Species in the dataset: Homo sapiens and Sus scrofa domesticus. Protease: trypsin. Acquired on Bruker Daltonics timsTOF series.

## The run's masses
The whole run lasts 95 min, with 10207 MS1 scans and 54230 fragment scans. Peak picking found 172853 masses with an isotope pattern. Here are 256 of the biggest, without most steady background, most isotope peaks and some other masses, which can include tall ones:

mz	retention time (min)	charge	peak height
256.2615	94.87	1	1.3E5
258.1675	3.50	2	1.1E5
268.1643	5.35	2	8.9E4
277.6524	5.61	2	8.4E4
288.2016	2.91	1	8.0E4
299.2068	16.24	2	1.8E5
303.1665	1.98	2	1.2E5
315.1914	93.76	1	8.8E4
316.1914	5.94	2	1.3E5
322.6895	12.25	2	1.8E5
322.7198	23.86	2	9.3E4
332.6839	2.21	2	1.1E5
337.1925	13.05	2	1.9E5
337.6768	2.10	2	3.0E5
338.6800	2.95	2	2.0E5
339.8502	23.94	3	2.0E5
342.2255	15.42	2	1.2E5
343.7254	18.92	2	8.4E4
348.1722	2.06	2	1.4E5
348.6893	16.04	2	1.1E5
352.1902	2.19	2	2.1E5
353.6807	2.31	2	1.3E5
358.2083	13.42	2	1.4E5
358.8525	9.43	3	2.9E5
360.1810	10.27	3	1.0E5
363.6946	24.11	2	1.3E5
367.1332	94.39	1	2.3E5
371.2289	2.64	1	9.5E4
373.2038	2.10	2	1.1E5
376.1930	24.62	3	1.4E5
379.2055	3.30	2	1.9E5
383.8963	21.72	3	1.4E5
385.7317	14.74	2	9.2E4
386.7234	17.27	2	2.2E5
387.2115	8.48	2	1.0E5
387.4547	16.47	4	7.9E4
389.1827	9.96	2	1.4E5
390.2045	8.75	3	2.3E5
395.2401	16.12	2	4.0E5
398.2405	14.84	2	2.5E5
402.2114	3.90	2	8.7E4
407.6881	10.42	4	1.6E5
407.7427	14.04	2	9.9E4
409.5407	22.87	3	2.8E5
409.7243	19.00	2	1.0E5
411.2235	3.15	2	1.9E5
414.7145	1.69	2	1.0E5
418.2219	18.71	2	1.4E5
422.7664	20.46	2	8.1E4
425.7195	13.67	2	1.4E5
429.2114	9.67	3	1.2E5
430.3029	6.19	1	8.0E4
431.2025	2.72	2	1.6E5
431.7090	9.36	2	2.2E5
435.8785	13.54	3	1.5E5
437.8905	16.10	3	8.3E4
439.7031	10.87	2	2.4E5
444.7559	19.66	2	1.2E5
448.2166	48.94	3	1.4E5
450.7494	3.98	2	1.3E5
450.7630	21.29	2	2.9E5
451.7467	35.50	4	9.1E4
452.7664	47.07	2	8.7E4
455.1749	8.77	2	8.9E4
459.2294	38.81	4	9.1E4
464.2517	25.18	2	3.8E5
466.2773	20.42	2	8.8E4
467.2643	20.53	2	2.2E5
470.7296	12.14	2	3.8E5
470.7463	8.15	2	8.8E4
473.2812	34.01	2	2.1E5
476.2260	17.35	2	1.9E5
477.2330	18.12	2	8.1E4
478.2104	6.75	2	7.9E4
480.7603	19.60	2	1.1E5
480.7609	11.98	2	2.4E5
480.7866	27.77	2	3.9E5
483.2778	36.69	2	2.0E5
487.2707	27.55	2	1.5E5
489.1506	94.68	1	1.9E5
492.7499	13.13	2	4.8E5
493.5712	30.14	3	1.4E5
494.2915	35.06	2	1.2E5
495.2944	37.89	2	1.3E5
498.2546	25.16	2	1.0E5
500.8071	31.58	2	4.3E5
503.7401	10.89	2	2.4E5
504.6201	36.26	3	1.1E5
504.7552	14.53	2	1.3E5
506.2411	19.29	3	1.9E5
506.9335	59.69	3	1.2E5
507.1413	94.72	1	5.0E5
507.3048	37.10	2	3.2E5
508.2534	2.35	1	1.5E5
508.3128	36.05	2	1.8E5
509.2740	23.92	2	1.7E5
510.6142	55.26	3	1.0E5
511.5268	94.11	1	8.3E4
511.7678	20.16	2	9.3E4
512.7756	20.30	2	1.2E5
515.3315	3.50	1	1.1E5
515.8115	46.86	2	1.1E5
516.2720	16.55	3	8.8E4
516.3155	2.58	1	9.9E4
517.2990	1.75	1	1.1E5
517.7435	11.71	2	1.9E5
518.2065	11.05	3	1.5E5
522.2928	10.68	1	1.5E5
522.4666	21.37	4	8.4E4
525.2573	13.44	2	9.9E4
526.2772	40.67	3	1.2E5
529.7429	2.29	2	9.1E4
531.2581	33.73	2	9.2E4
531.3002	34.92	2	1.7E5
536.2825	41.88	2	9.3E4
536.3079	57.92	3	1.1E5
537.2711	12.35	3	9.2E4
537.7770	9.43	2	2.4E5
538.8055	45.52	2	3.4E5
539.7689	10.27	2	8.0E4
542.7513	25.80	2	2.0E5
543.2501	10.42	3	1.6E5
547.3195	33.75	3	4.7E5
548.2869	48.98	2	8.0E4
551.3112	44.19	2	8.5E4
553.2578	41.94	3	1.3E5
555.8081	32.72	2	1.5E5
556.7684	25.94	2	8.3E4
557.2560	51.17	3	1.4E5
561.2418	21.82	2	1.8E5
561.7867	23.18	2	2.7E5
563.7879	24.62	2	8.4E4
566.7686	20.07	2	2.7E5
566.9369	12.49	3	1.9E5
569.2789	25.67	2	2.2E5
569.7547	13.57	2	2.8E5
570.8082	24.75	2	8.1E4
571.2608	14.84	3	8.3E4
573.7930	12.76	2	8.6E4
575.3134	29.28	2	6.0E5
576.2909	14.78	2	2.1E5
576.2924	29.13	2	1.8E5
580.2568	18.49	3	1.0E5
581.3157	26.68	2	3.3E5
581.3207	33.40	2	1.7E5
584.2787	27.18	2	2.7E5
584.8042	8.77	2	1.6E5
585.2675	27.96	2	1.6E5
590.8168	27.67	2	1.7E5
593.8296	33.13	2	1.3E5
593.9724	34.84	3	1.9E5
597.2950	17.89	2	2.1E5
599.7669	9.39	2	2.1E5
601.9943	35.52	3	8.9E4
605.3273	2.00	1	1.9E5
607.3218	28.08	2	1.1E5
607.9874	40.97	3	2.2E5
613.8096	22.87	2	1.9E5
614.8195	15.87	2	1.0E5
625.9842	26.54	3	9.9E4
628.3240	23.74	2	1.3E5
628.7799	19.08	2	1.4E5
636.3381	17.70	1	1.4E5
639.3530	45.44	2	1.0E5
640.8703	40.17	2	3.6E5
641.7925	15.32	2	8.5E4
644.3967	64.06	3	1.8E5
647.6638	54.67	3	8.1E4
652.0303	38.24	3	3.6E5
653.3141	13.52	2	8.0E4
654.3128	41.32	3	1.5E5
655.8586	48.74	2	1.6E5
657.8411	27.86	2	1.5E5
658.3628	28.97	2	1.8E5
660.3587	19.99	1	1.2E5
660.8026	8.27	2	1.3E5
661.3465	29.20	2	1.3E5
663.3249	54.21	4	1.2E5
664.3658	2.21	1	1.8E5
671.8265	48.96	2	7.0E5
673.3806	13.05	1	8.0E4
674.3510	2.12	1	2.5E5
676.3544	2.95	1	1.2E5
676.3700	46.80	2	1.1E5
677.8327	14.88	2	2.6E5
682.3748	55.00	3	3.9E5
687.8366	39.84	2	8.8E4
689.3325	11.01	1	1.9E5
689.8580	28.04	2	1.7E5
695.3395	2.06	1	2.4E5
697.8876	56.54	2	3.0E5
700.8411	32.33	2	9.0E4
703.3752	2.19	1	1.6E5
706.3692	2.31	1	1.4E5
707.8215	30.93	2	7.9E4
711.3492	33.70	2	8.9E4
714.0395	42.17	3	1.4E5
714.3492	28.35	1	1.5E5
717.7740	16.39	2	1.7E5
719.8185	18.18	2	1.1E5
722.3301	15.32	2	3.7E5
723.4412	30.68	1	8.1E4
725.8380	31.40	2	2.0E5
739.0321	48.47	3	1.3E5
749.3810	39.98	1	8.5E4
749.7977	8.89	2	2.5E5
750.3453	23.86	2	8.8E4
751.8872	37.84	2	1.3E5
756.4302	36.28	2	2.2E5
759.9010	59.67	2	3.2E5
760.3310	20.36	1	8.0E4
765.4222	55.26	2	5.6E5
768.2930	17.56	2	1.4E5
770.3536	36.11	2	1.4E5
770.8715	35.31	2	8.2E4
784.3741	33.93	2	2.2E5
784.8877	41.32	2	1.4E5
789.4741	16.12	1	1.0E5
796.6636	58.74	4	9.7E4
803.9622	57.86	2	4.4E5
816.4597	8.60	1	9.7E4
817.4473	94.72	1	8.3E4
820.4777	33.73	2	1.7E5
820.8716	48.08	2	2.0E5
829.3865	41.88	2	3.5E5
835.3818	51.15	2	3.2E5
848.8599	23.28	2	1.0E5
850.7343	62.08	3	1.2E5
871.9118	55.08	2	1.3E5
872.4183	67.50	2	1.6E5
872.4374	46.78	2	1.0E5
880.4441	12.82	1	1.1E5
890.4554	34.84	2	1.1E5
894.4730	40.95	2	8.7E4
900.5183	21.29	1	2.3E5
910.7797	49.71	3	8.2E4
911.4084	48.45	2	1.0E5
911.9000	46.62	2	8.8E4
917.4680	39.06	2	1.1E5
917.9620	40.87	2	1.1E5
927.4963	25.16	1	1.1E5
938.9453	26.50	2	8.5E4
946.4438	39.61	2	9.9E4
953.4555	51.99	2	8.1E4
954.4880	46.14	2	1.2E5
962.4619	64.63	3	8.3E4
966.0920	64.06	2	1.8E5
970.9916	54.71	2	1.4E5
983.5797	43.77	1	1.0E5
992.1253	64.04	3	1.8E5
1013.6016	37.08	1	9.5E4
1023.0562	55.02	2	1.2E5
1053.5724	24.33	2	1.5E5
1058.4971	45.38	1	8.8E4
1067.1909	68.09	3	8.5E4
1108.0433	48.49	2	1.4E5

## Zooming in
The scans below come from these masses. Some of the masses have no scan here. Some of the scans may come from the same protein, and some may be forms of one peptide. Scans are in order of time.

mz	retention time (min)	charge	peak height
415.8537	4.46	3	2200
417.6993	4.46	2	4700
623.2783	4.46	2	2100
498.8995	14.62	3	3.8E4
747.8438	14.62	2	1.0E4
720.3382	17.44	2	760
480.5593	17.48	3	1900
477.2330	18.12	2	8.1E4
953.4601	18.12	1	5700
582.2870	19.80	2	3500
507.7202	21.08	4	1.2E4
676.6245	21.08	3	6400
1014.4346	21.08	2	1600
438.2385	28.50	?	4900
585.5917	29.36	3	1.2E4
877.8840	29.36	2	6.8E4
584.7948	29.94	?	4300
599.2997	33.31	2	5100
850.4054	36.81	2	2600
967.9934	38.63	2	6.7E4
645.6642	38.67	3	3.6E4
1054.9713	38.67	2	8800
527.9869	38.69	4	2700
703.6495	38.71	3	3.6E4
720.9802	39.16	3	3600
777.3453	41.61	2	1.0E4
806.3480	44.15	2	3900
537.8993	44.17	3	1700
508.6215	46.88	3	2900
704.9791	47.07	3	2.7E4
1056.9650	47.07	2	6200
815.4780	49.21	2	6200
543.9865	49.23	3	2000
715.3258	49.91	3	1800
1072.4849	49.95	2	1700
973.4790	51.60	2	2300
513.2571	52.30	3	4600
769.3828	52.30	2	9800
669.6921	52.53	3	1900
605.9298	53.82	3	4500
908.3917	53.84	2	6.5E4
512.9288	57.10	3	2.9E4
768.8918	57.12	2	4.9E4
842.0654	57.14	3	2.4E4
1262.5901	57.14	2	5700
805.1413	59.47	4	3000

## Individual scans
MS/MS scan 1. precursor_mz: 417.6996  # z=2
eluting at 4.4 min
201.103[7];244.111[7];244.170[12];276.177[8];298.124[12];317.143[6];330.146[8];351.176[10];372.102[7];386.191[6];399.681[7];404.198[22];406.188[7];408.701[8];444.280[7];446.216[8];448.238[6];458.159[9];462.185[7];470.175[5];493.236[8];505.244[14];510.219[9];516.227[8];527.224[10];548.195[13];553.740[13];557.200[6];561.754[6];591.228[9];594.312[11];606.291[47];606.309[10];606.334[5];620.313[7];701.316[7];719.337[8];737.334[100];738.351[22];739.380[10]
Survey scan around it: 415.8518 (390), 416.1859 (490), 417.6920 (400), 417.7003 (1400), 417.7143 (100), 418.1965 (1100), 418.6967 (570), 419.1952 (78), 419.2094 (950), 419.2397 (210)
Peptide: PMTTC[+57.0215]PK
Assignment confidence: near certain
From: Mucin-5AC (MUC5AC, P98088)
Peak annotations:
244.170  y2
404.198  y3
505.244  y4
606.291  y5
737.334  y6
330.146  b3
591.228  b5
201.103  a2

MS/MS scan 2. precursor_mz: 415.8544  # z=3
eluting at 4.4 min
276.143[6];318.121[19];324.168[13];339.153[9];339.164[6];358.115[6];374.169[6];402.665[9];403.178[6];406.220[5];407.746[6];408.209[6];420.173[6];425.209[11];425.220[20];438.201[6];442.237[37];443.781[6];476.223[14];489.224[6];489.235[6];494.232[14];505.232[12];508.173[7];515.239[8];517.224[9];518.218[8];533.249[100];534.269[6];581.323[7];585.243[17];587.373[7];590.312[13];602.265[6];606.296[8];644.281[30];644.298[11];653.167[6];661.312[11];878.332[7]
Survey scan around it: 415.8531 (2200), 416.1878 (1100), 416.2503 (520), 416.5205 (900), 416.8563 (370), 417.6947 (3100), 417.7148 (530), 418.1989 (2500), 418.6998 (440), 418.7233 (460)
Peptide: HVSTC[+57.0215]QPTC[+57.0215]R
Assignment confidence: very likely
From: Mucin-5AC (MUC5AC, P98088)
Peak annotations:
533.249  y4
661.312  y5
324.168  b3
425.209  b4
585.243  b5
318.121  y2-NH3
515.239  y4-H2O
644.281  y5-NH3
402.665  y6-NH3 2+

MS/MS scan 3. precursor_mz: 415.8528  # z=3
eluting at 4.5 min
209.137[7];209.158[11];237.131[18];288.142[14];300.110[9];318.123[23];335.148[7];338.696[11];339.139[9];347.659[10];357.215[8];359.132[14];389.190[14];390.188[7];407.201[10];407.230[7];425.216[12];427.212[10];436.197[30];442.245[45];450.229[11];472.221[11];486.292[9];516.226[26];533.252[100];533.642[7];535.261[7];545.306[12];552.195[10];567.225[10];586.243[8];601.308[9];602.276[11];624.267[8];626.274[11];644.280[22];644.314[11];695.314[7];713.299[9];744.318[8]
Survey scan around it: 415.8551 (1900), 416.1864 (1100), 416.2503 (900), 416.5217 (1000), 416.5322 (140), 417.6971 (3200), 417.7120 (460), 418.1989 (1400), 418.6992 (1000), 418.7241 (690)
Peptide: HVSTC[+57.0215]QPTC[+57.0215]R
Assignment confidence: near certain
From: Mucin-5AC (MUC5AC, P98088)
Peak annotations:
335.148  y2
436.197  y3
533.252  y4
237.131  b2
425.216  b4
713.299  b6
318.123  y2-NH3
516.226  y4-NH3
644.280  y5-NH3
407.201  b4-H2O
567.225  b5-H2O
209.137  a2

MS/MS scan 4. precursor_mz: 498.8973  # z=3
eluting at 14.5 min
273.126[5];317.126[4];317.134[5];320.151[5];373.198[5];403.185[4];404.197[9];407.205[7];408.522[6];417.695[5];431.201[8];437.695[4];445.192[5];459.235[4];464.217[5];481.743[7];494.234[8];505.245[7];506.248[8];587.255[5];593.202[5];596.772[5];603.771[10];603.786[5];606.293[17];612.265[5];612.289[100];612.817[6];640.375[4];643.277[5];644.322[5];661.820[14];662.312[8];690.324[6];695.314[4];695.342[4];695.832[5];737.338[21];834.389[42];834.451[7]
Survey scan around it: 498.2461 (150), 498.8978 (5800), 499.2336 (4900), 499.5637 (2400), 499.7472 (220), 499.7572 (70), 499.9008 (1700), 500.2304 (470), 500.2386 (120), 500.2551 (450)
Relative to scan 1, the neutral mass is about 660.29 Da heavier. Shared peaks include that scan's y3, y4, y5 and y6.
Peptide: DGVC[+57.0215]TKPMTTC[+57.0215]PK
Assignment confidence: near certain
From: Mucin-5AC (MUC5AC, P98088)
Peak annotations:
404.197  y3
505.245  y4
606.293  y5
737.338  y6
834.389  y7
417.695  y7 2+
481.743  y8 2+
612.289  y10 2+
661.820  y11 2+
690.324  y12 2+
445.192  b8 2+
603.771  y10-NH3 2+
643.277  b6-H2O
317.126  int GVC[+57.0215]

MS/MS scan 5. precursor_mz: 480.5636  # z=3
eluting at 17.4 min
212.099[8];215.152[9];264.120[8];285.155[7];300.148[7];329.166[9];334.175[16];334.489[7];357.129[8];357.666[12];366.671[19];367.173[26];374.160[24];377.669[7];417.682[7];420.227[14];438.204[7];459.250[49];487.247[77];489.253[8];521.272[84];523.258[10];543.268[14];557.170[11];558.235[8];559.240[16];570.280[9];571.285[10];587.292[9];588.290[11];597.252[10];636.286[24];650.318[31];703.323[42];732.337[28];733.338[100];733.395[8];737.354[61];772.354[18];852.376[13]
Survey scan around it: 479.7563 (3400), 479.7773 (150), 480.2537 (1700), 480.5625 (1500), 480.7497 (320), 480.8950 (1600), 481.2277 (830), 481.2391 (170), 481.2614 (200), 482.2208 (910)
Peptide: RC[+57.0215]GLTDSETC[+57.0215]LK
Assignment confidence: near certain
From: Mucin-5AC (MUC5AC, P98088)
Peak annotations:
420.227  y3
521.272  y4
650.318  y5
737.354  y6
852.376  y7
374.160  b3
487.247  b4
588.290  b5
703.323  b6
417.682  y7-H2O 2+
357.129  b3-NH3
570.280  b5-H2O
772.354  b7-H2O
459.250  a4

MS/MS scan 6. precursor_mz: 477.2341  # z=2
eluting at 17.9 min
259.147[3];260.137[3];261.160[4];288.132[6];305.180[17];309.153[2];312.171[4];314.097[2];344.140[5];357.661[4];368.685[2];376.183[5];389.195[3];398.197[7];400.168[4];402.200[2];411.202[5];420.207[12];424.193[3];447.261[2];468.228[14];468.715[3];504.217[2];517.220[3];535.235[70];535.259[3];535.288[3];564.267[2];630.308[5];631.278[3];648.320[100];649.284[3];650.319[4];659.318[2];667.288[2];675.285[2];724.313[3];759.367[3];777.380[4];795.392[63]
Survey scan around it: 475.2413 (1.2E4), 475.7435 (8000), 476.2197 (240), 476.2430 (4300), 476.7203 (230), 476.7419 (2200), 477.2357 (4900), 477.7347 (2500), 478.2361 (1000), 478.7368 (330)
Peptide: GTFLDDTGK
Assignment confidence: near certain
From: Mucin-5AC (MUC5AC, P98088)
Peak annotations:
305.180  y3
420.207  y4
535.235  y5
648.320  y6
795.392  y7
398.197  y7 2+
649.284  b6
402.200  y4-H2O
517.220  y5-H2O
630.308  y6-H2O
777.380  y7-H2O
389.195  y7-H2O 2+
288.132  b3-H2O
631.278  b6-H2O
468.228  p-H2O 2+
468.715  p-NH3 2+
261.160  int FL

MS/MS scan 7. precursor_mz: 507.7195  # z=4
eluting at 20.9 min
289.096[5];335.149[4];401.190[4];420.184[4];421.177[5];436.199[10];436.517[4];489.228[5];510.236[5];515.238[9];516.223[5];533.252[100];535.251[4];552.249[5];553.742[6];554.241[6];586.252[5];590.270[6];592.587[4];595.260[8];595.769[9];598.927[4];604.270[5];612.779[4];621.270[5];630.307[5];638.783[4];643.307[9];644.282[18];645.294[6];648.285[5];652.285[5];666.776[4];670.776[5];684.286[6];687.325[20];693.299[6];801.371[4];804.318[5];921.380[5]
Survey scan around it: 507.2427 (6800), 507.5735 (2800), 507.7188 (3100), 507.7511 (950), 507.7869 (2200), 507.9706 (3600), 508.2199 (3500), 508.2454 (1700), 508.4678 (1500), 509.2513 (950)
Relative to scan 3, this peptide measures about 782.31 Da heavier. The peaks in common include that scan's y2, y3 and y4.
Peptide: SMTYHYHVSTC[+57.0215]QPTC[+57.0215]R
Assignment confidence: very likely
From: Mucin-5AC (MUC5AC, P98088)
Peak annotations:
335.149  y2
436.199  y3
533.252  y4
553.742  b9 2+
604.270  b10 2+
684.286  b11 2+
515.238  y4-H2O
516.223  y4-NH3
643.307  y5-H2O
644.282  y5-NH3
804.318  y6-NH3
595.260  b10-H2O 2+
289.096  int C[+57.0215]Q
554.241  b9 2+ 13C

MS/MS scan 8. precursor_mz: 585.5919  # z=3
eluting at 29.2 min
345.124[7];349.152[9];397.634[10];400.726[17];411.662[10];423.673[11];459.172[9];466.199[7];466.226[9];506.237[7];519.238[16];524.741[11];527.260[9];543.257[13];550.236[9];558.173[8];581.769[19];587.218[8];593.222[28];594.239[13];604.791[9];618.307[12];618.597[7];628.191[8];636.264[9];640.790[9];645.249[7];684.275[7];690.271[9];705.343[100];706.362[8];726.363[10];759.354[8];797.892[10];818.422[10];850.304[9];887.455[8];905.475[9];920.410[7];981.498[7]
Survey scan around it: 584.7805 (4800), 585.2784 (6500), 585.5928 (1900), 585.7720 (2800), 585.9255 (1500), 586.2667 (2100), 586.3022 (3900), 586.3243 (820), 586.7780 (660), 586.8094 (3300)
Peptide: NSFEDPC[+57.0215]SLSVENEK
Assignment confidence: near certain
From: Mucin-5AC (MUC5AC, P98088)
Peak annotations:
519.238  y4
618.307  y5
705.343  y6
818.422  y7
905.475  y8
581.769  y10 2+
349.152  b3
593.222  b5
690.271  b6
850.304  b7
887.455  y8-H2O
524.741  y9-NH3 2+
345.124  int PC[+57.0215]S

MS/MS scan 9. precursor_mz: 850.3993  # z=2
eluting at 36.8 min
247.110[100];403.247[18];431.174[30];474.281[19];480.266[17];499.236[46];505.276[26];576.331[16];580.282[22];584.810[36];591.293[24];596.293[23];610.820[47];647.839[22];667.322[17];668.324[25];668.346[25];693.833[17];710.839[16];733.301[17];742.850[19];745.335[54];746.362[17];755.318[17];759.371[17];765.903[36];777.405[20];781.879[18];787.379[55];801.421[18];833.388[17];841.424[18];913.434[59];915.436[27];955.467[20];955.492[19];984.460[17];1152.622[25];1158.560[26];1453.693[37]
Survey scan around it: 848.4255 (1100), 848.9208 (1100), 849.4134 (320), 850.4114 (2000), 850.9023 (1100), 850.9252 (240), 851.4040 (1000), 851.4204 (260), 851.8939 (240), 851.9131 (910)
Peptide: LSC[+57.0215]IGGQAPAPVC[+57.0215]AAPM
Assignment confidence: likely
From: Mucin-5AC (MUC5AC, P98088), if the peptide is right
Peak annotations:
247.110  y2
745.335  y7
913.434  y9
984.460  y10
787.379  b8
955.467  b10
1453.693  b15
499.236  int PVC[+57.0215]AA

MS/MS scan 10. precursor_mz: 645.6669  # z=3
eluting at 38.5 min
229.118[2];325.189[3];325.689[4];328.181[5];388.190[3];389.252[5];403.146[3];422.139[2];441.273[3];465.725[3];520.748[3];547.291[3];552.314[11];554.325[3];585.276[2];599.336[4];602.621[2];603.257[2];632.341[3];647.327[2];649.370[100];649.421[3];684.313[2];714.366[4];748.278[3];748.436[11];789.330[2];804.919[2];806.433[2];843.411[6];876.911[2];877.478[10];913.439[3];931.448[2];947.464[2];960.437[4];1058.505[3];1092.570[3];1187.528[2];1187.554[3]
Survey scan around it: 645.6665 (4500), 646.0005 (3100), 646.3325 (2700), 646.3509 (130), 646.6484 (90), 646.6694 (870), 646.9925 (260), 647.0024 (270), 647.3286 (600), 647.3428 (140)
Peptide: VEVIGTDESQEVPYTIR
Assignment confidence: near certain
From: Mucin-5AC (MUC5AC, P98088)
Peak annotations:
389.252  y3
552.314  y4
649.370  y5
325.189  y5 2+
748.436  y6
877.478  y7
1092.570  y9
229.118  b2
328.181  b3
441.273  b4
599.336  b6
714.366  b7
843.411  b8
1058.505  b10
1187.554  b11
632.341  y5-NH3
403.146  int GTDE

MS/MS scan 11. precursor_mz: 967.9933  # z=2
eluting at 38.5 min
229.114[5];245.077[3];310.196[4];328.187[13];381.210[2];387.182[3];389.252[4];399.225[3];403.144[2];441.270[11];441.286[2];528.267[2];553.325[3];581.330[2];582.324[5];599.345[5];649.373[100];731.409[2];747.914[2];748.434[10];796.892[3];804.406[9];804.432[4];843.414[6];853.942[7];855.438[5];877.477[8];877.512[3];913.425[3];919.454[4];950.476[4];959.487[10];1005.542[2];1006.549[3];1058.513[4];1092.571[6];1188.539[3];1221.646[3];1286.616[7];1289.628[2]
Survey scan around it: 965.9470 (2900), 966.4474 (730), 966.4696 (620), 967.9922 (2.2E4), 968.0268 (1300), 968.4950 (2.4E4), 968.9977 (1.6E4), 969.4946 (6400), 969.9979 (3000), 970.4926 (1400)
The same neutral mass as scan 10, in a different charge state and at about the same time. The peaks in common include scan 10's b6, b8, b10, y3, y5, y6, y7 and y9.
Peptide: VEVIGTDESQEVPYTIR
Assignment confidence: near certain
From: Mucin-5AC (MUC5AC, P98088)
Peak annotations:
389.252  y3
649.373  y5
748.434  y6
877.477  y7
1005.542  y8
1092.571  y9
804.406  y14 2+
853.942  y15 2+
229.114  b2
328.187  b3
441.270  b4
599.345  b6
843.414  b8
1058.513  b10
1286.616  b12
731.409  y6-NH3
581.330  b6-H2O
959.487  p-NH3 2+
245.077  int DE
399.225  int EVIG
1006.549  y8 13C

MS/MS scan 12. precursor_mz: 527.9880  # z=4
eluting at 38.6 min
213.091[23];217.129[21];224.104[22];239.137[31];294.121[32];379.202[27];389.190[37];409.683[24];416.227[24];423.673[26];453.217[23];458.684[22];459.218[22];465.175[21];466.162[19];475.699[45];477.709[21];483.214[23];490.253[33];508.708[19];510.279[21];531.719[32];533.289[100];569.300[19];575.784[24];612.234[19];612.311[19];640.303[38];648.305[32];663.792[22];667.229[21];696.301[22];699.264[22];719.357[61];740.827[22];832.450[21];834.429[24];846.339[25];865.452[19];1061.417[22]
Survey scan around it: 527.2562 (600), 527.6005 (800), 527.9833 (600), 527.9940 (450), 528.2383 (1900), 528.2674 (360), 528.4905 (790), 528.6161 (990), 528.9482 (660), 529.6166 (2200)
Peptide: YAQHWC[+57.0215]SQLTDADGPFGR
Assignment confidence: very likely
From: Mucin-5AC (MUC5AC, P98088)
Peak annotations:
379.202  y3
533.289  y5
648.305  y6
719.357  y7
846.339  b6
423.673  b6 2+
1061.417  b8
459.218  y9-H2O 2+
612.234  int QHWC[+57.0215]

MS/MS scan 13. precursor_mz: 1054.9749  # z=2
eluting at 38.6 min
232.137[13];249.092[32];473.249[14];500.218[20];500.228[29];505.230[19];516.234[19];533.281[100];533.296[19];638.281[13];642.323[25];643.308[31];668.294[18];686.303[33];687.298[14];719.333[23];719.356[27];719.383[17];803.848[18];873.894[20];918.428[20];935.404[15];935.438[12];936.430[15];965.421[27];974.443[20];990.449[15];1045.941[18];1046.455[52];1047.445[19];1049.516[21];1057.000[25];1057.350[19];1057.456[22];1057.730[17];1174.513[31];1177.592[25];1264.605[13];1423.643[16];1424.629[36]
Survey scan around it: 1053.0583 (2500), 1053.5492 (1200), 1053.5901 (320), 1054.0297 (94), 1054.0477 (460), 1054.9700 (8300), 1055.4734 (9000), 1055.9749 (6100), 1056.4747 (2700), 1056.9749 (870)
Peptide: YAQHWC[+57.0215]SQLTDADGPFGR
Assignment confidence: very likely
From: Mucin-5AC (MUC5AC, P98088)
Peak annotations:
232.137  y2
533.281  y5
719.356  y7
935.438  y9
1423.643  y13
873.894  y15 2+
500.228  b4
686.303  b5
1174.513  b9
638.281  b10 2+
516.234  y10-NH3 2+
668.294  b5-H2O
1045.941  p-H2O 2+
1046.455  p-NH3 2+

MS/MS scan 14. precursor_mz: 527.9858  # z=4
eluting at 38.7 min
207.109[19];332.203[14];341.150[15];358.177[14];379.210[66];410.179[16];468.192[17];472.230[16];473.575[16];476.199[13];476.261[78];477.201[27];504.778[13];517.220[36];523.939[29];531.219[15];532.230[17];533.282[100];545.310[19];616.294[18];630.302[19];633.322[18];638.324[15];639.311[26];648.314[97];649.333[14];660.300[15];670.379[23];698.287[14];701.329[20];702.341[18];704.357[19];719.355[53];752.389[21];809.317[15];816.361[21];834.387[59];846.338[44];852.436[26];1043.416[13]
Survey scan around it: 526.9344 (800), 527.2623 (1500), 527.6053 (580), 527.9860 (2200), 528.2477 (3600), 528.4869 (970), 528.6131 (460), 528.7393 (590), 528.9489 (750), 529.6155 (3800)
Same precursor as scan 12 and at about the same time. The peaks in common include scan 12's b6, y3, y5, y6 and y7.
Peptide: YAQHWC[+57.0215]SQLTDADGPFGR
Assignment confidence: very likely
From: Mucin-5AC (MUC5AC, P98088)
Peak annotations:
379.210  y3
476.261  y4
533.282  y5
648.314  y6
719.355  y7
834.387  y8
846.338  b6
531.219  b8 2+
630.302  y6-H2O
701.329  y7-H2O
816.361  y8-H2O
1043.416  b8-H2O
207.109  a2
341.150  int ADGP

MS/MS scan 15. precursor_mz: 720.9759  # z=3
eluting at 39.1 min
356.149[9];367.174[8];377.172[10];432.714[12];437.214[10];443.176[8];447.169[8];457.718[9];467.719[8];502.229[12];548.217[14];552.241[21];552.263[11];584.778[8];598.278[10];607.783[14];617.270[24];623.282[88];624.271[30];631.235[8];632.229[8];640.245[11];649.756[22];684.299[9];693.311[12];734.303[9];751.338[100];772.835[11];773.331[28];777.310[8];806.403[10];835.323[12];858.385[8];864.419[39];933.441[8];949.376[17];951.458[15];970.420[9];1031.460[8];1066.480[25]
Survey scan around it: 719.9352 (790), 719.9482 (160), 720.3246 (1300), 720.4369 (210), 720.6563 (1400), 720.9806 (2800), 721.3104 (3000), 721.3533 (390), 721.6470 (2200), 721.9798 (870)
Peptide: GQTC[+57.0215]GLC[+57.0215]GNFN[+0.9840]SIQADDFR
Assignment confidence: very likely
From: Mucin-5AC (MUC5AC, P98088)
Peak annotations:
437.214  y3
552.241  y4
623.282  y5
751.338  y6
864.419  y7
432.714  y7 2+
951.458  y8
1066.480  y9
772.835  y13 2+
447.169  b4
617.270  b6
777.310  b7
734.303  y6-NH3
367.174  y6-H2O 2+
933.441  y8-H2O
467.719  y8-NH3 2+
598.278  y10-H2O 2+
684.299  y12-NH3 2+

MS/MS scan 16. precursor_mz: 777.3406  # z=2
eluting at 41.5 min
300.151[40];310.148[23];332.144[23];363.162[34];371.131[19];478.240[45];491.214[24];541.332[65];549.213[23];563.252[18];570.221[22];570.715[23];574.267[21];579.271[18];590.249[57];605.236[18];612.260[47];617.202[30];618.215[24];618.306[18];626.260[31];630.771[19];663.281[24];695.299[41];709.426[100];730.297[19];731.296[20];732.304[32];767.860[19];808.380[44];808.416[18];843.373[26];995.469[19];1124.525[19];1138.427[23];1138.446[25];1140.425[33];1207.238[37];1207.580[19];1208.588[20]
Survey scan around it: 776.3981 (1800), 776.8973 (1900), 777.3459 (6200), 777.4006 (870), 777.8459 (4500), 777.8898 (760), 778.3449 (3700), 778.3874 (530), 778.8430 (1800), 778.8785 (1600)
Peptide: VC[+57.0215]GLC[+57.0215]GNFDDIAVN
Assignment confidence: toss-up
From: Mucin-5AC (MUC5AC, P98088), if the peptide is right
Peak annotations:
590.249  b5
1138.427  b10

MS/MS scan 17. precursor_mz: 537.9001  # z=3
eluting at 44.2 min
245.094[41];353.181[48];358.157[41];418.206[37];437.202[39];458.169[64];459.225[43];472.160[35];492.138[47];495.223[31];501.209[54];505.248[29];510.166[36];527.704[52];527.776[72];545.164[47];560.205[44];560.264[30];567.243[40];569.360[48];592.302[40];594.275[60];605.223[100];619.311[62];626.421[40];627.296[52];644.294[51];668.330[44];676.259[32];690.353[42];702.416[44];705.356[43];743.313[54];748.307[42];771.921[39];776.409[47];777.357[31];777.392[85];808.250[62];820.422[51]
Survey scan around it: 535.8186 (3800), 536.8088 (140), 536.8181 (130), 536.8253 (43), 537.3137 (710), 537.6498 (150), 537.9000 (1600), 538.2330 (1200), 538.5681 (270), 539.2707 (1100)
Peptide: SEDC[+57.0215]LC[+57.0215]AALSSYVH
Assignment confidence: very likely
From: Mucin-5AC (MUC5AC, P98088) (or a close relative)
Peak annotations:
418.206  y3
705.356  y6
353.181  y6 2+
492.138  b4
605.223  b5
495.223  y9-H2O 2+
437.202  int SSYV

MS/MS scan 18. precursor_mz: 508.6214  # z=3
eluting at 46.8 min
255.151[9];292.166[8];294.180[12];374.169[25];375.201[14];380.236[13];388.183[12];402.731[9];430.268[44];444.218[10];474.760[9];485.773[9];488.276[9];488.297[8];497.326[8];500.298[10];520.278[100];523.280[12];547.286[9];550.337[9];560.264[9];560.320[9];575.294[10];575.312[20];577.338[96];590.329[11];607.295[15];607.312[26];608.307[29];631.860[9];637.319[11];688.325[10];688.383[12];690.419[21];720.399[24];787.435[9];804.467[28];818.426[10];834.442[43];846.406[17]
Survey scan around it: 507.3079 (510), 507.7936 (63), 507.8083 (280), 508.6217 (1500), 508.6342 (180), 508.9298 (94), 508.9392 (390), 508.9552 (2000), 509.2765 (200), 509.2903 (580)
Peptide: KTSIFINLSPEFK
Assignment confidence: near certain
From: Mucin-5AC (MUC5AC, P98088)
Peak annotations:
294.180  y2
520.278  y4
607.312  y5
720.399  y6
834.442  y7
430.268  b4
577.338  b5
690.419  b6
804.467  b7
402.731  b7 2+
787.435  b7-NH3

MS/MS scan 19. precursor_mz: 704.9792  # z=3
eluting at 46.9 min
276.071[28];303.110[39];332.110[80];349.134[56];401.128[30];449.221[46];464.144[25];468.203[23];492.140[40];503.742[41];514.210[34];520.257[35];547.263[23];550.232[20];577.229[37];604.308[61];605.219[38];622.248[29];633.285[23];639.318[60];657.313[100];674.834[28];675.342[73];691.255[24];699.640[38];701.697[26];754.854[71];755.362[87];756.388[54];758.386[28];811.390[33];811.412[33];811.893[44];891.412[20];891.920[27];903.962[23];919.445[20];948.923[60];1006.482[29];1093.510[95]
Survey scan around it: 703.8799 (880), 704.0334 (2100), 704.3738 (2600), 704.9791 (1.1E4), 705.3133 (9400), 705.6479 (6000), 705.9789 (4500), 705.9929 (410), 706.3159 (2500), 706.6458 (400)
Compared with scan 17, the neutral mass is about 501.24 Da heavier. The peaks in common include that scan's b4 and b5. Moved by the same mass: scan 17's y3 to 919.445 (y8 here).
Peptide: SEDC[+57.0215]LC[+57.0215]AALSSYVHAC[+57.0215]AAK
Assignment confidence: near certain
From: Mucin-5AC (MUC5AC, P98088) (or a close relative)
Peak annotations:
449.221  y4
520.257  y5
657.313  y6
756.388  y7
919.445  y8
1006.482  y9
503.742  y9 2+
1093.510  y10
547.263  y10 2+
639.318  y12 2+
674.834  y13 2+
754.854  y14 2+
811.390  y15 2+
891.412  y16 2+
948.923  y17 2+
332.110  b3
492.140  b4
605.219  b5
464.144  a4
577.229  a5
303.110  int C[+57.0215]AA
468.203  int VHAC[+57.0215]
755.362  y14 2+ 13C
811.893  y15 2+ 13C
891.920  y16 2+ 13C

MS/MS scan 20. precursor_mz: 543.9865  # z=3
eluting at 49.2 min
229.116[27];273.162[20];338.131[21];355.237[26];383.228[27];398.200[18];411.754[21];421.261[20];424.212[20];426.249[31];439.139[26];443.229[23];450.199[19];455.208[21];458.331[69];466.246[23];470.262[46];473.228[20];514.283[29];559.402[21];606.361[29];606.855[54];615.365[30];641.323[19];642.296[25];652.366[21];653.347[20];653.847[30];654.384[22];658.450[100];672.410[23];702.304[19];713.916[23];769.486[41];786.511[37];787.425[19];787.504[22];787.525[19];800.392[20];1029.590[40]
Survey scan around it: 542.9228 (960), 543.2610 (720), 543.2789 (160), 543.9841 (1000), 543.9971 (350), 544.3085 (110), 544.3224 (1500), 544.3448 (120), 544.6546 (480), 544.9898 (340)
Peptide: SVTLSLDGAQTVVVIK
Assignment confidence: very likely
From: Mucin-5AC (MUC5AC, P98088)
Peak annotations:
458.331  y4
658.450  y6
786.511  y7
1029.590  y10
615.365  y12 2+
769.486  y7-NH3
606.361  y12-H2O 2+
606.855  y12-NH3 2+
713.916  y14-NH3 2+
383.228  b4-H2O
470.262  b5-H2O
229.116  int LD

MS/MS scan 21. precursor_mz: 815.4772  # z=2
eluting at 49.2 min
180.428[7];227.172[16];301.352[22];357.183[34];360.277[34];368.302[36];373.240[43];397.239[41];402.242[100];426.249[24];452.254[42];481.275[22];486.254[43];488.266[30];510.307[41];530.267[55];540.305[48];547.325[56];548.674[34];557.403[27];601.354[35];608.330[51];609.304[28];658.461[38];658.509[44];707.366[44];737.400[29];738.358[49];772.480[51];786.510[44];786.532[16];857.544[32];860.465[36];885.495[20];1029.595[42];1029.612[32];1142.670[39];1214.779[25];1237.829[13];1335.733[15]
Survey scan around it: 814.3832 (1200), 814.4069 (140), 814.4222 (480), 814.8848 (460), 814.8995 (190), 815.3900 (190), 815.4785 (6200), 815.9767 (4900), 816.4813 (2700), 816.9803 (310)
Peptide: SVTLSLDGAQTVVVIK
Assignment confidence: very likely
From: Mucin-5AC (MUC5AC, P98088)
Peak annotations:
557.403  y5
786.510  y7
857.544  y8
1029.595  y10
1142.670  y11
488.266  b5
601.354  b6

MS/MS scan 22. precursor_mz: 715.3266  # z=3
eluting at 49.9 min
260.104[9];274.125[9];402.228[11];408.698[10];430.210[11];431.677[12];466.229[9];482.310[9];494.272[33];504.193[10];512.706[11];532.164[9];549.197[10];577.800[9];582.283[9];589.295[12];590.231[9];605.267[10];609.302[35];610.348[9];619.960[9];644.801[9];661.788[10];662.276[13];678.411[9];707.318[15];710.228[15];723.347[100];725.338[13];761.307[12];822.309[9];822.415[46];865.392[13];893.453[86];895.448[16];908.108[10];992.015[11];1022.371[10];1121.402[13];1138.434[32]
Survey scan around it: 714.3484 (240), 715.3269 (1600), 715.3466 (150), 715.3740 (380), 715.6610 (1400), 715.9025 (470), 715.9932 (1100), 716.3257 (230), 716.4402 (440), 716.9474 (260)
Peptide: VC[+57.0215]GLC[+57.0215]GNFDDIAVNDFATR
Assignment confidence: near certain
From: Mucin-5AC (MUC5AC, P98088)
Peak annotations:
494.272  y4
609.302  y5
723.347  y6
822.415  y7
893.453  y8
260.104  b2
430.210  b4
761.307  b7
1138.434  b10
1121.402  b10-NH3
274.125  int LC[+57.0215]

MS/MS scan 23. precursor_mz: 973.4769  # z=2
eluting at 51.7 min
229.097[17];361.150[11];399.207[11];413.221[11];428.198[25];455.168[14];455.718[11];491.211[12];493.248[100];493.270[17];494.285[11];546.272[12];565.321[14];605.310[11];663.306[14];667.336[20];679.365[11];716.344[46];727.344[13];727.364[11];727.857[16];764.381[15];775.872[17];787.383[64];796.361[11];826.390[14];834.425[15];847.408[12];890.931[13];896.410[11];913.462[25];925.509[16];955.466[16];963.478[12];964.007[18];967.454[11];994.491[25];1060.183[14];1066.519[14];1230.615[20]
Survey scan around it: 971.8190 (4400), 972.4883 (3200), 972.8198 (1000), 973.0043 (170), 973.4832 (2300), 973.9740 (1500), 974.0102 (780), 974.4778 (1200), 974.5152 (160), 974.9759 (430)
Peptide: LSC[+57.0215]IGGQAPAPVC[+57.0215]AAPMVF
Assignment confidence: very likely
From: Mucin-5AC (MUC5AC, P98088)
Peak annotations:
493.248  y4
1230.615  y12
361.150  b3
716.344  b7
787.383  b8
955.466  b10
399.207  int APMV
428.198  int APVC[+57.0215]

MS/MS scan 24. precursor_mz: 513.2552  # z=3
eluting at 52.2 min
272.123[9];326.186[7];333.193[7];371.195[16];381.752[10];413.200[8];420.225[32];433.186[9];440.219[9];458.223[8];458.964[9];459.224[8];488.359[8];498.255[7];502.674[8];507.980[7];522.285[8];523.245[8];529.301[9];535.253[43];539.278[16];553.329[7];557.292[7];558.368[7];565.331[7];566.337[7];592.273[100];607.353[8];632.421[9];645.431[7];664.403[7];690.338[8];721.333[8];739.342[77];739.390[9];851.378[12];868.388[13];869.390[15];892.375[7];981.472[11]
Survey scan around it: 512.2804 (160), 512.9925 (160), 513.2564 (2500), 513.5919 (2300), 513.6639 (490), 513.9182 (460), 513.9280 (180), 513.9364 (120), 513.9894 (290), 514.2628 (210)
Peptide: SVVGDVLEFGN[+0.9840]SWK
Assignment confidence: near certain
From: Mucin-5AC (MUC5AC, P98088)
Peak annotations:
333.193  y2
420.225  y3
535.253  y4
592.273  y5
739.342  y6
868.388  y7
981.472  y8
458.223  b5
557.292  b6
721.333  y6-H2O
440.219  b5-H2O
539.278  b6-H2O
529.301  a6
272.123  int VGD
371.195  int VVGD

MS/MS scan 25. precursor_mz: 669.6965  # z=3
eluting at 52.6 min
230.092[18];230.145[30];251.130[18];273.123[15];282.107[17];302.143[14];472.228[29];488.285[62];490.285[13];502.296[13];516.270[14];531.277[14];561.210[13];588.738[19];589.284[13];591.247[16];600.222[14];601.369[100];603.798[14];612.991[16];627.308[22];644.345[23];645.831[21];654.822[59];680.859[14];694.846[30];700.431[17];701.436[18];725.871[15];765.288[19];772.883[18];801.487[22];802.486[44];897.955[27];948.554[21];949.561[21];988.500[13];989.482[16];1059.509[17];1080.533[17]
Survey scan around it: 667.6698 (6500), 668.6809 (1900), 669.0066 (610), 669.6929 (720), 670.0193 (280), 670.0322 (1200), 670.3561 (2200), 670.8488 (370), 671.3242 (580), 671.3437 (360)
Peptide: VLTKPC[+57.0215]DSSAFTVLAELR
Assignment confidence: very likely
From: Mucin-5AC (MUC5AC, P98088)
Peak annotations:
488.285  y4
601.369  y5
700.431  y6
801.487  y7
948.554  y8
897.955  y16 2+
1059.509  b10
603.798  b11 2+
645.831  y12-H2O 2+
694.846  b13-H2O 2+
949.561  y8 13C

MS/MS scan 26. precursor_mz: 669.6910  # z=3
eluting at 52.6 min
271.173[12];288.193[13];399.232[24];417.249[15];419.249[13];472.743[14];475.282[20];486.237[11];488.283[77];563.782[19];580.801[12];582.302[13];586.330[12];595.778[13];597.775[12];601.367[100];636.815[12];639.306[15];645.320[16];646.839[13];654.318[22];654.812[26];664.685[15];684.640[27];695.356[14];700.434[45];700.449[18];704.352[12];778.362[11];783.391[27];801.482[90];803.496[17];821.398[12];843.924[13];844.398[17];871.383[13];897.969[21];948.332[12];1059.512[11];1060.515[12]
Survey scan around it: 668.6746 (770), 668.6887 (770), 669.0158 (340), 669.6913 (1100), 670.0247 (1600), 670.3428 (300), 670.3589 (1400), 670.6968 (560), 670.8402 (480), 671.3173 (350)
Same precursor as scan 25 and at about the same time. Shared peaks include that scan's b10, y4, y5, y6 and y7.
Peptide: VLTKPC[+57.0215]DSSAFTVLAELR
Assignment confidence: very likely
From: Mucin-5AC (MUC5AC, P98088)
Peak annotations:
417.249  y3
488.283  y4
601.367  y5
700.434  y6
801.482  y7
783.391  y14 2+
1059.512  b10
654.318  b12 2+
271.173  y2-NH3
399.232  y3-H2O
645.320  b12-H2O 2+
1060.515  b10 13C

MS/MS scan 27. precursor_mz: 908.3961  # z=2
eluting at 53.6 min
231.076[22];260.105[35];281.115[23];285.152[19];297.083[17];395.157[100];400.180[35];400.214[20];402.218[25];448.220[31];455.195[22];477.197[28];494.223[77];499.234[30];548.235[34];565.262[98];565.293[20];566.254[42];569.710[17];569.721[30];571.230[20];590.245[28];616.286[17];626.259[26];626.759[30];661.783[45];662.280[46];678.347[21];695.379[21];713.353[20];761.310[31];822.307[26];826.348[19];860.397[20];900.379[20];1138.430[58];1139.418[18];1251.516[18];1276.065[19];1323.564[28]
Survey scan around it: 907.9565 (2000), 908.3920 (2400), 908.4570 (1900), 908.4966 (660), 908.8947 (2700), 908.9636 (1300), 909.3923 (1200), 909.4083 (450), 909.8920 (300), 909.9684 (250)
Compared with scan 22, this peptide measures about 328.18 Da lighter. Shared peaks include that scan's b2, b7 and b10. Shifted by that mass: that scan's y5 to 281.115 (y2 here), y6 to 395.157 (y3 here), y7 to 494.223 (y4 here), y8 to 565.262 (y5 here).
Peptide: VC[+57.0215]GLC[+57.0215]GNFDDIAVNDF
Assignment confidence: near certain
From: Mucin-5AC (MUC5AC, P98088)
Peak annotations:
281.115  y2
395.157  y3
494.223  y4
565.262  y5
678.347  y6
260.105  b2
590.245  b5
761.310  b7
1138.430  b10
1251.516  b11
477.197  y4-NH3
548.235  y5-NH3

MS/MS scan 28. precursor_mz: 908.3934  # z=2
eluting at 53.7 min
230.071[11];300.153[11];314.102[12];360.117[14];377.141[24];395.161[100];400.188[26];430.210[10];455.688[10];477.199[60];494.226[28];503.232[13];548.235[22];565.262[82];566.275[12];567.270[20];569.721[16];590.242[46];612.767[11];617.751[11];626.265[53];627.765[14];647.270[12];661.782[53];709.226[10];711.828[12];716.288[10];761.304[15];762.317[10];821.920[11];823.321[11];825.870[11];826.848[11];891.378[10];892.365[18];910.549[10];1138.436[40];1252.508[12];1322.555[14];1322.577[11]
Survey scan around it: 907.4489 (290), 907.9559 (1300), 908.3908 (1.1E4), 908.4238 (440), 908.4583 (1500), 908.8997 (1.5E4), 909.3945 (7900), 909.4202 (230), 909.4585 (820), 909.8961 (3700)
Same precursor as scan 27 and at about the same time. Shared peaks include that scan's b5, b7, b10, y3, y4 and y5.
Peptide: VC[+57.0215]GLC[+57.0215]GNFDDIAVNDF
Assignment confidence: near certain
From: Mucin-5AC (MUC5AC, P98088)
Peak annotations:
395.161  y3
494.226  y4
565.262  y5
430.210  b4
590.242  b5
647.270  b6
761.304  b7
1138.436  b10
1322.555  b12
377.141  y3-H2O
477.199  y4-NH3
548.235  y5-NH3
891.378  y8-NH3

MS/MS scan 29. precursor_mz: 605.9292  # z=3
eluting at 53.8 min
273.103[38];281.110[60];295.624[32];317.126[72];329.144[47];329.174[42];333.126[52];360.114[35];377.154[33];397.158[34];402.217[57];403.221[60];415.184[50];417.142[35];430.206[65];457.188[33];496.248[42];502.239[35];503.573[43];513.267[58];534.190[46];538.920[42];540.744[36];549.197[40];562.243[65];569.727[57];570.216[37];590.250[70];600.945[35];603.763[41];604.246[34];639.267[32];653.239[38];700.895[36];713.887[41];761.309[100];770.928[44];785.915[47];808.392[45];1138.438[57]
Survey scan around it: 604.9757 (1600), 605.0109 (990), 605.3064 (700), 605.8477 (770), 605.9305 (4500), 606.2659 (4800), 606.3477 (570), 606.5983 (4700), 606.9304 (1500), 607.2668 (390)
The same neutral mass as scan 28, in a different charge state and at about the same time. Recurring here: that scan's b4, b5, b7 and b10.
Peptide: VC[+57.0215]GLC[+57.0215]GNFDDIAVNDF
Assignment confidence: likely
From: Mucin-5AC (MUC5AC, P98088), if the peptide is right
Peak annotations:
281.110  y2
317.126  b3
430.206  b4
590.250  b5
761.309  b7
1138.438  b10
402.217  a4
562.243  a5
329.144  int VND
415.184  int DDIA

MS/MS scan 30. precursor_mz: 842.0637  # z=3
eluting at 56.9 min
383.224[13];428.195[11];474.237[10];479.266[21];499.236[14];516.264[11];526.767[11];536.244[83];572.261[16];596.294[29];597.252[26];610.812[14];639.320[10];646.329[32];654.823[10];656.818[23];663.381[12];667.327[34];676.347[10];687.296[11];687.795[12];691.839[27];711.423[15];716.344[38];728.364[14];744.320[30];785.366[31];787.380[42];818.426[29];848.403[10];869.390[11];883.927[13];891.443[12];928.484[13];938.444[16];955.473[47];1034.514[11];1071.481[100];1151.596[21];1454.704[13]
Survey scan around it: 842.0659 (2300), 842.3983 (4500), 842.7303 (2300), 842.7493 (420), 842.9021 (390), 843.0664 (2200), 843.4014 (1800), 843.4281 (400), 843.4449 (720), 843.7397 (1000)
Against scan 23, the neutral mass is about 578.23 Da heavier. The peaks in common include scan 23's b7, b8 and b10. Moved by the same mass: scan 23's y4 to 1071.481 (y8 here).
Peptide: LSC[+57.0215]IGGQAPAPVC[+57.0215]AAPMVFFDC[+57.0215]R
Assignment confidence: very likely
From: Mucin-5AC (MUC5AC, P98088)
Peak annotations:
597.252  y4
744.320  y5
1071.481  y8
536.244  y8 2+
687.296  y11 2+
785.366  y13 2+
474.237  b4
716.344  b7
787.380  b8
955.473  b10
1151.596  b12
938.444  b10-NH3
1034.514  b11-H2O
428.195  int APVC[+57.0215]
499.236  int PVC[+57.0215]AA
596.294  int PAPVC[+57.0215]A
687.795  y11 2+ 13C

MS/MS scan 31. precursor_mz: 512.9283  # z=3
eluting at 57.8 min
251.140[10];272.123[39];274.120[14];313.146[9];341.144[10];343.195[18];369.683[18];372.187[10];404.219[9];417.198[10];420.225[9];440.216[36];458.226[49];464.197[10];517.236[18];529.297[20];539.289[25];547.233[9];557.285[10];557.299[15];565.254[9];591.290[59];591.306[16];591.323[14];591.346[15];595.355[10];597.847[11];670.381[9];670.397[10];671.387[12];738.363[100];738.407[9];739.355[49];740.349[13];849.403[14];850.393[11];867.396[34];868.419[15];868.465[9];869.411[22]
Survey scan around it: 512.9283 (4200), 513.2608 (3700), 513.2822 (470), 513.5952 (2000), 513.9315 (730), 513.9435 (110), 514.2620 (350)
Against scan 24, the neutral mass is about 0.98 Da lighter. Shared peaks include scan 24's b5, b6 and y3. Moved by the same mass: that scan's y5 to 591.290, y6 to 738.363, y7 to 867.396.
Peptide: SVVGDVLEFGNSWK
Assignment confidence: near certain
From: Mucin-5AC (MUC5AC, P98088)
Peak annotations:
420.225  y3
591.290  y5
738.363  y6
369.683  y6 2+
867.396  y7
343.195  b4
458.226  b5
557.299  b6
670.381  b7
517.236  y4-NH3
849.403  y7-H2O
440.216  b5-H2O
539.289  b6-H2O
529.297  a6
272.123  int VGD
274.120  int SW

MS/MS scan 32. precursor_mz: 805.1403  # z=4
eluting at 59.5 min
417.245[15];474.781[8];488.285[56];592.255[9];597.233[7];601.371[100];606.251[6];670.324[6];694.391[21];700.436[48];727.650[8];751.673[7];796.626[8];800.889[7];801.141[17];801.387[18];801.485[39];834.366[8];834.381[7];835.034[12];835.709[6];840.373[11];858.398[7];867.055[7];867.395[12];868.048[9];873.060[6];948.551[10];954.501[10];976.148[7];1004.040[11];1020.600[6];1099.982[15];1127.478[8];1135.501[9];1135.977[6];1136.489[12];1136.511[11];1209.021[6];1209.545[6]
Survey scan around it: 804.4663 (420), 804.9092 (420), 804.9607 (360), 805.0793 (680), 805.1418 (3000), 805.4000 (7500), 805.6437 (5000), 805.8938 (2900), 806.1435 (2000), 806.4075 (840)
Relative to scan 25, the neutral mass is about 1210.46 Da heavier. Recurring here: scan 25's y4, y5, y6, y7 and y8. Moved by the same mass, divided by the ion's charge: scan 25's b11 2+ to 1209.021 (b21 2+ here).
Peptide: QYTVHGDC[+57.0215]SYVLTKPC[+57.0215]DSSAFTVLAELR
Assignment confidence: very likely
From: Mucin-5AC (MUC5AC, P98088)
Peak annotations:
417.245  y3
488.285  y4
601.371  y5
700.436  y6
801.485  y7
948.551  y8
474.781  y8 2+
954.501  y17 2+
1004.040  y18 2+
976.148  y26 3+
606.251  b10 2+
1099.982  b19 2+
1135.501  b20 2+
1209.021  b21 2+
873.060  b23 3+
597.233  b10-H2O 2+
800.889  p-NH3 4+
801.141  p-NH3 4+ 13C
801.387  p-NH3 4+ 13C2

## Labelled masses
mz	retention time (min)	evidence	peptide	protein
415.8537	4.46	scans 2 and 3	HVSTC[+57.0215]QPTC[+57.0215]R	MUC5AC
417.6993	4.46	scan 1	PMTTC[+57.0215]PK	MUC5AC
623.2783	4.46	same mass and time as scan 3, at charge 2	HVSTC[+57.0215]QPTC[+57.0215]R	MUC5AC
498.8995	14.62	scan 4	DGVC[+57.0215]TKPMTTC[+57.0215]PK	MUC5AC
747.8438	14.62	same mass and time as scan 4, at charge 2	DGVC[+57.0215]TKPMTTC[+57.0215]PK	MUC5AC
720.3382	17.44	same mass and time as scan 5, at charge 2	RC[+57.0215]GLTDSETC[+57.0215]LK	MUC5AC
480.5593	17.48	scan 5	RC[+57.0215]GLTDSETC[+57.0215]LK	MUC5AC
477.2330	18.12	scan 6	GTFLDDTGK	MUC5AC
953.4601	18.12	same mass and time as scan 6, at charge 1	GTFLDDTGK	MUC5AC
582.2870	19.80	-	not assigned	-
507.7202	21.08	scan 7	SMTYHYHVSTC[+57.0215]QPTC[+57.0215]R	MUC5AC
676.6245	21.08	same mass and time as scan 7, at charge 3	SMTYHYHVSTC[+57.0215]QPTC[+57.0215]R	MUC5AC
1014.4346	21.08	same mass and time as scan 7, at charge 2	SMTYHYHVSTC[+57.0215]QPTC[+57.0215]R	MUC5AC
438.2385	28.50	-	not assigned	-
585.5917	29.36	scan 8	NSFEDPC[+57.0215]SLSVENEK	MUC5AC
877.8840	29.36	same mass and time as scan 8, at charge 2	NSFEDPC[+57.0215]SLSVENEK	MUC5AC
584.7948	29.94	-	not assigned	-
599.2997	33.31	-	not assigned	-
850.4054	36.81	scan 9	LSC[+57.0215]IGGQAPAPVC[+57.0215]AAPM (uncertain)	MUC5AC, if the peptide is right
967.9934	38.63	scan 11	VEVIGTDESQEVPYTIR	MUC5AC
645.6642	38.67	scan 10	VEVIGTDESQEVPYTIR	MUC5AC
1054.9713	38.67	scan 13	YAQHWC[+57.0215]SQLTDADGPFGR	MUC5AC
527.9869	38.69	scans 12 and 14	YAQHWC[+57.0215]SQLTDADGPFGR	MUC5AC
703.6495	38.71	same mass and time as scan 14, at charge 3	YAQHWC[+57.0215]SQLTDADGPFGR	MUC5AC
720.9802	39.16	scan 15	GQTC[+57.0215]GLC[+57.0215]GNFN[+0.9840]SIQADDFR	MUC5AC
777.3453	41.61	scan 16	VC[+57.0215]GLC[+57.0215]GNFDDIAVN (uncertain)	MUC5AC, if the peptide is right
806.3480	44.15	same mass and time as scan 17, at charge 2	SEDC[+57.0215]LC[+57.0215]AALSSYVH	MUC5AC (or a close relative)
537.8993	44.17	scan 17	SEDC[+57.0215]LC[+57.0215]AALSSYVH	MUC5AC (or a close relative)
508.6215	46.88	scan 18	KTSIFINLSPEFK	MUC5AC
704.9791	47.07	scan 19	SEDC[+57.0215]LC[+57.0215]AALSSYVHAC[+57.0215]AAK	MUC5AC (or a close relative)
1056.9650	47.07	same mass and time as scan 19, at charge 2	SEDC[+57.0215]LC[+57.0215]AALSSYVHAC[+57.0215]AAK	MUC5AC (or a close relative)
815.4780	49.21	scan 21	SVTLSLDGAQTVVVIK	MUC5AC
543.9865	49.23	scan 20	SVTLSLDGAQTVVVIK	MUC5AC
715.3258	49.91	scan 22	VC[+57.0215]GLC[+57.0215]GNFDDIAVNDFATR	MUC5AC
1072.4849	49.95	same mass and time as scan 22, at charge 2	VC[+57.0215]GLC[+57.0215]GNFDDIAVNDFATR	MUC5AC
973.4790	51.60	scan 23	LSC[+57.0215]IGGQAPAPVC[+57.0215]AAPMVF	MUC5AC
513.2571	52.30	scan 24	SVVGDVLEFGN[+0.9840]SWK	MUC5AC
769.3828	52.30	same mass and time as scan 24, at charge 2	SVVGDVLEFGN[+0.9840]SWK	MUC5AC
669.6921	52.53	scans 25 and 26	VLTKPC[+57.0215]DSSAFTVLAELR	MUC5AC
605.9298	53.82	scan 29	VC[+57.0215]GLC[+57.0215]GNFDDIAVNDF (uncertain)	MUC5AC, if the peptide is right
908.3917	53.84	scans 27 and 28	VC[+57.0215]GLC[+57.0215]GNFDDIAVNDF	MUC5AC
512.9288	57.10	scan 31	SVVGDVLEFGNSWK	MUC5AC
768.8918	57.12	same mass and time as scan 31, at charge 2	SVVGDVLEFGNSWK	MUC5AC
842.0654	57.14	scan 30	LSC[+57.0215]IGGQAPAPVC[+57.0215]AAPMVFFDC[+57.0215]R	MUC5AC
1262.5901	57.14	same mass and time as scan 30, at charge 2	LSC[+57.0215]IGGQAPAPVC[+57.0215]AAPMVFFDC[+57.0215]R	MUC5AC
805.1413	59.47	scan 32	QYTVHGDC[+57.0215]SYVLTKPC[+57.0215]DSSAFTVLAELR	MUC5AC

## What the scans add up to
- Scans 1, 2, 3, 4, 5, 6, 7, 8, 10, 11, 12, 13, 14, 15, 17, 18, 19, 20, 21, 22, 23, 24, 25, 26, 27, 28, 30, 31 and 32: 21 peptides of Mucin-5AC (MUC5AC, P98088). These scans cover residues 449-504, 565-583, 611-643, 667-685, 694-722, 746-754, 790-812, 980-996, 1017-1029, 1032-1050 and 1053-1066 of its 5654 residues. 2 of the peptides could also come from a close relative. Scans 9, 16 and 29 may belong here too.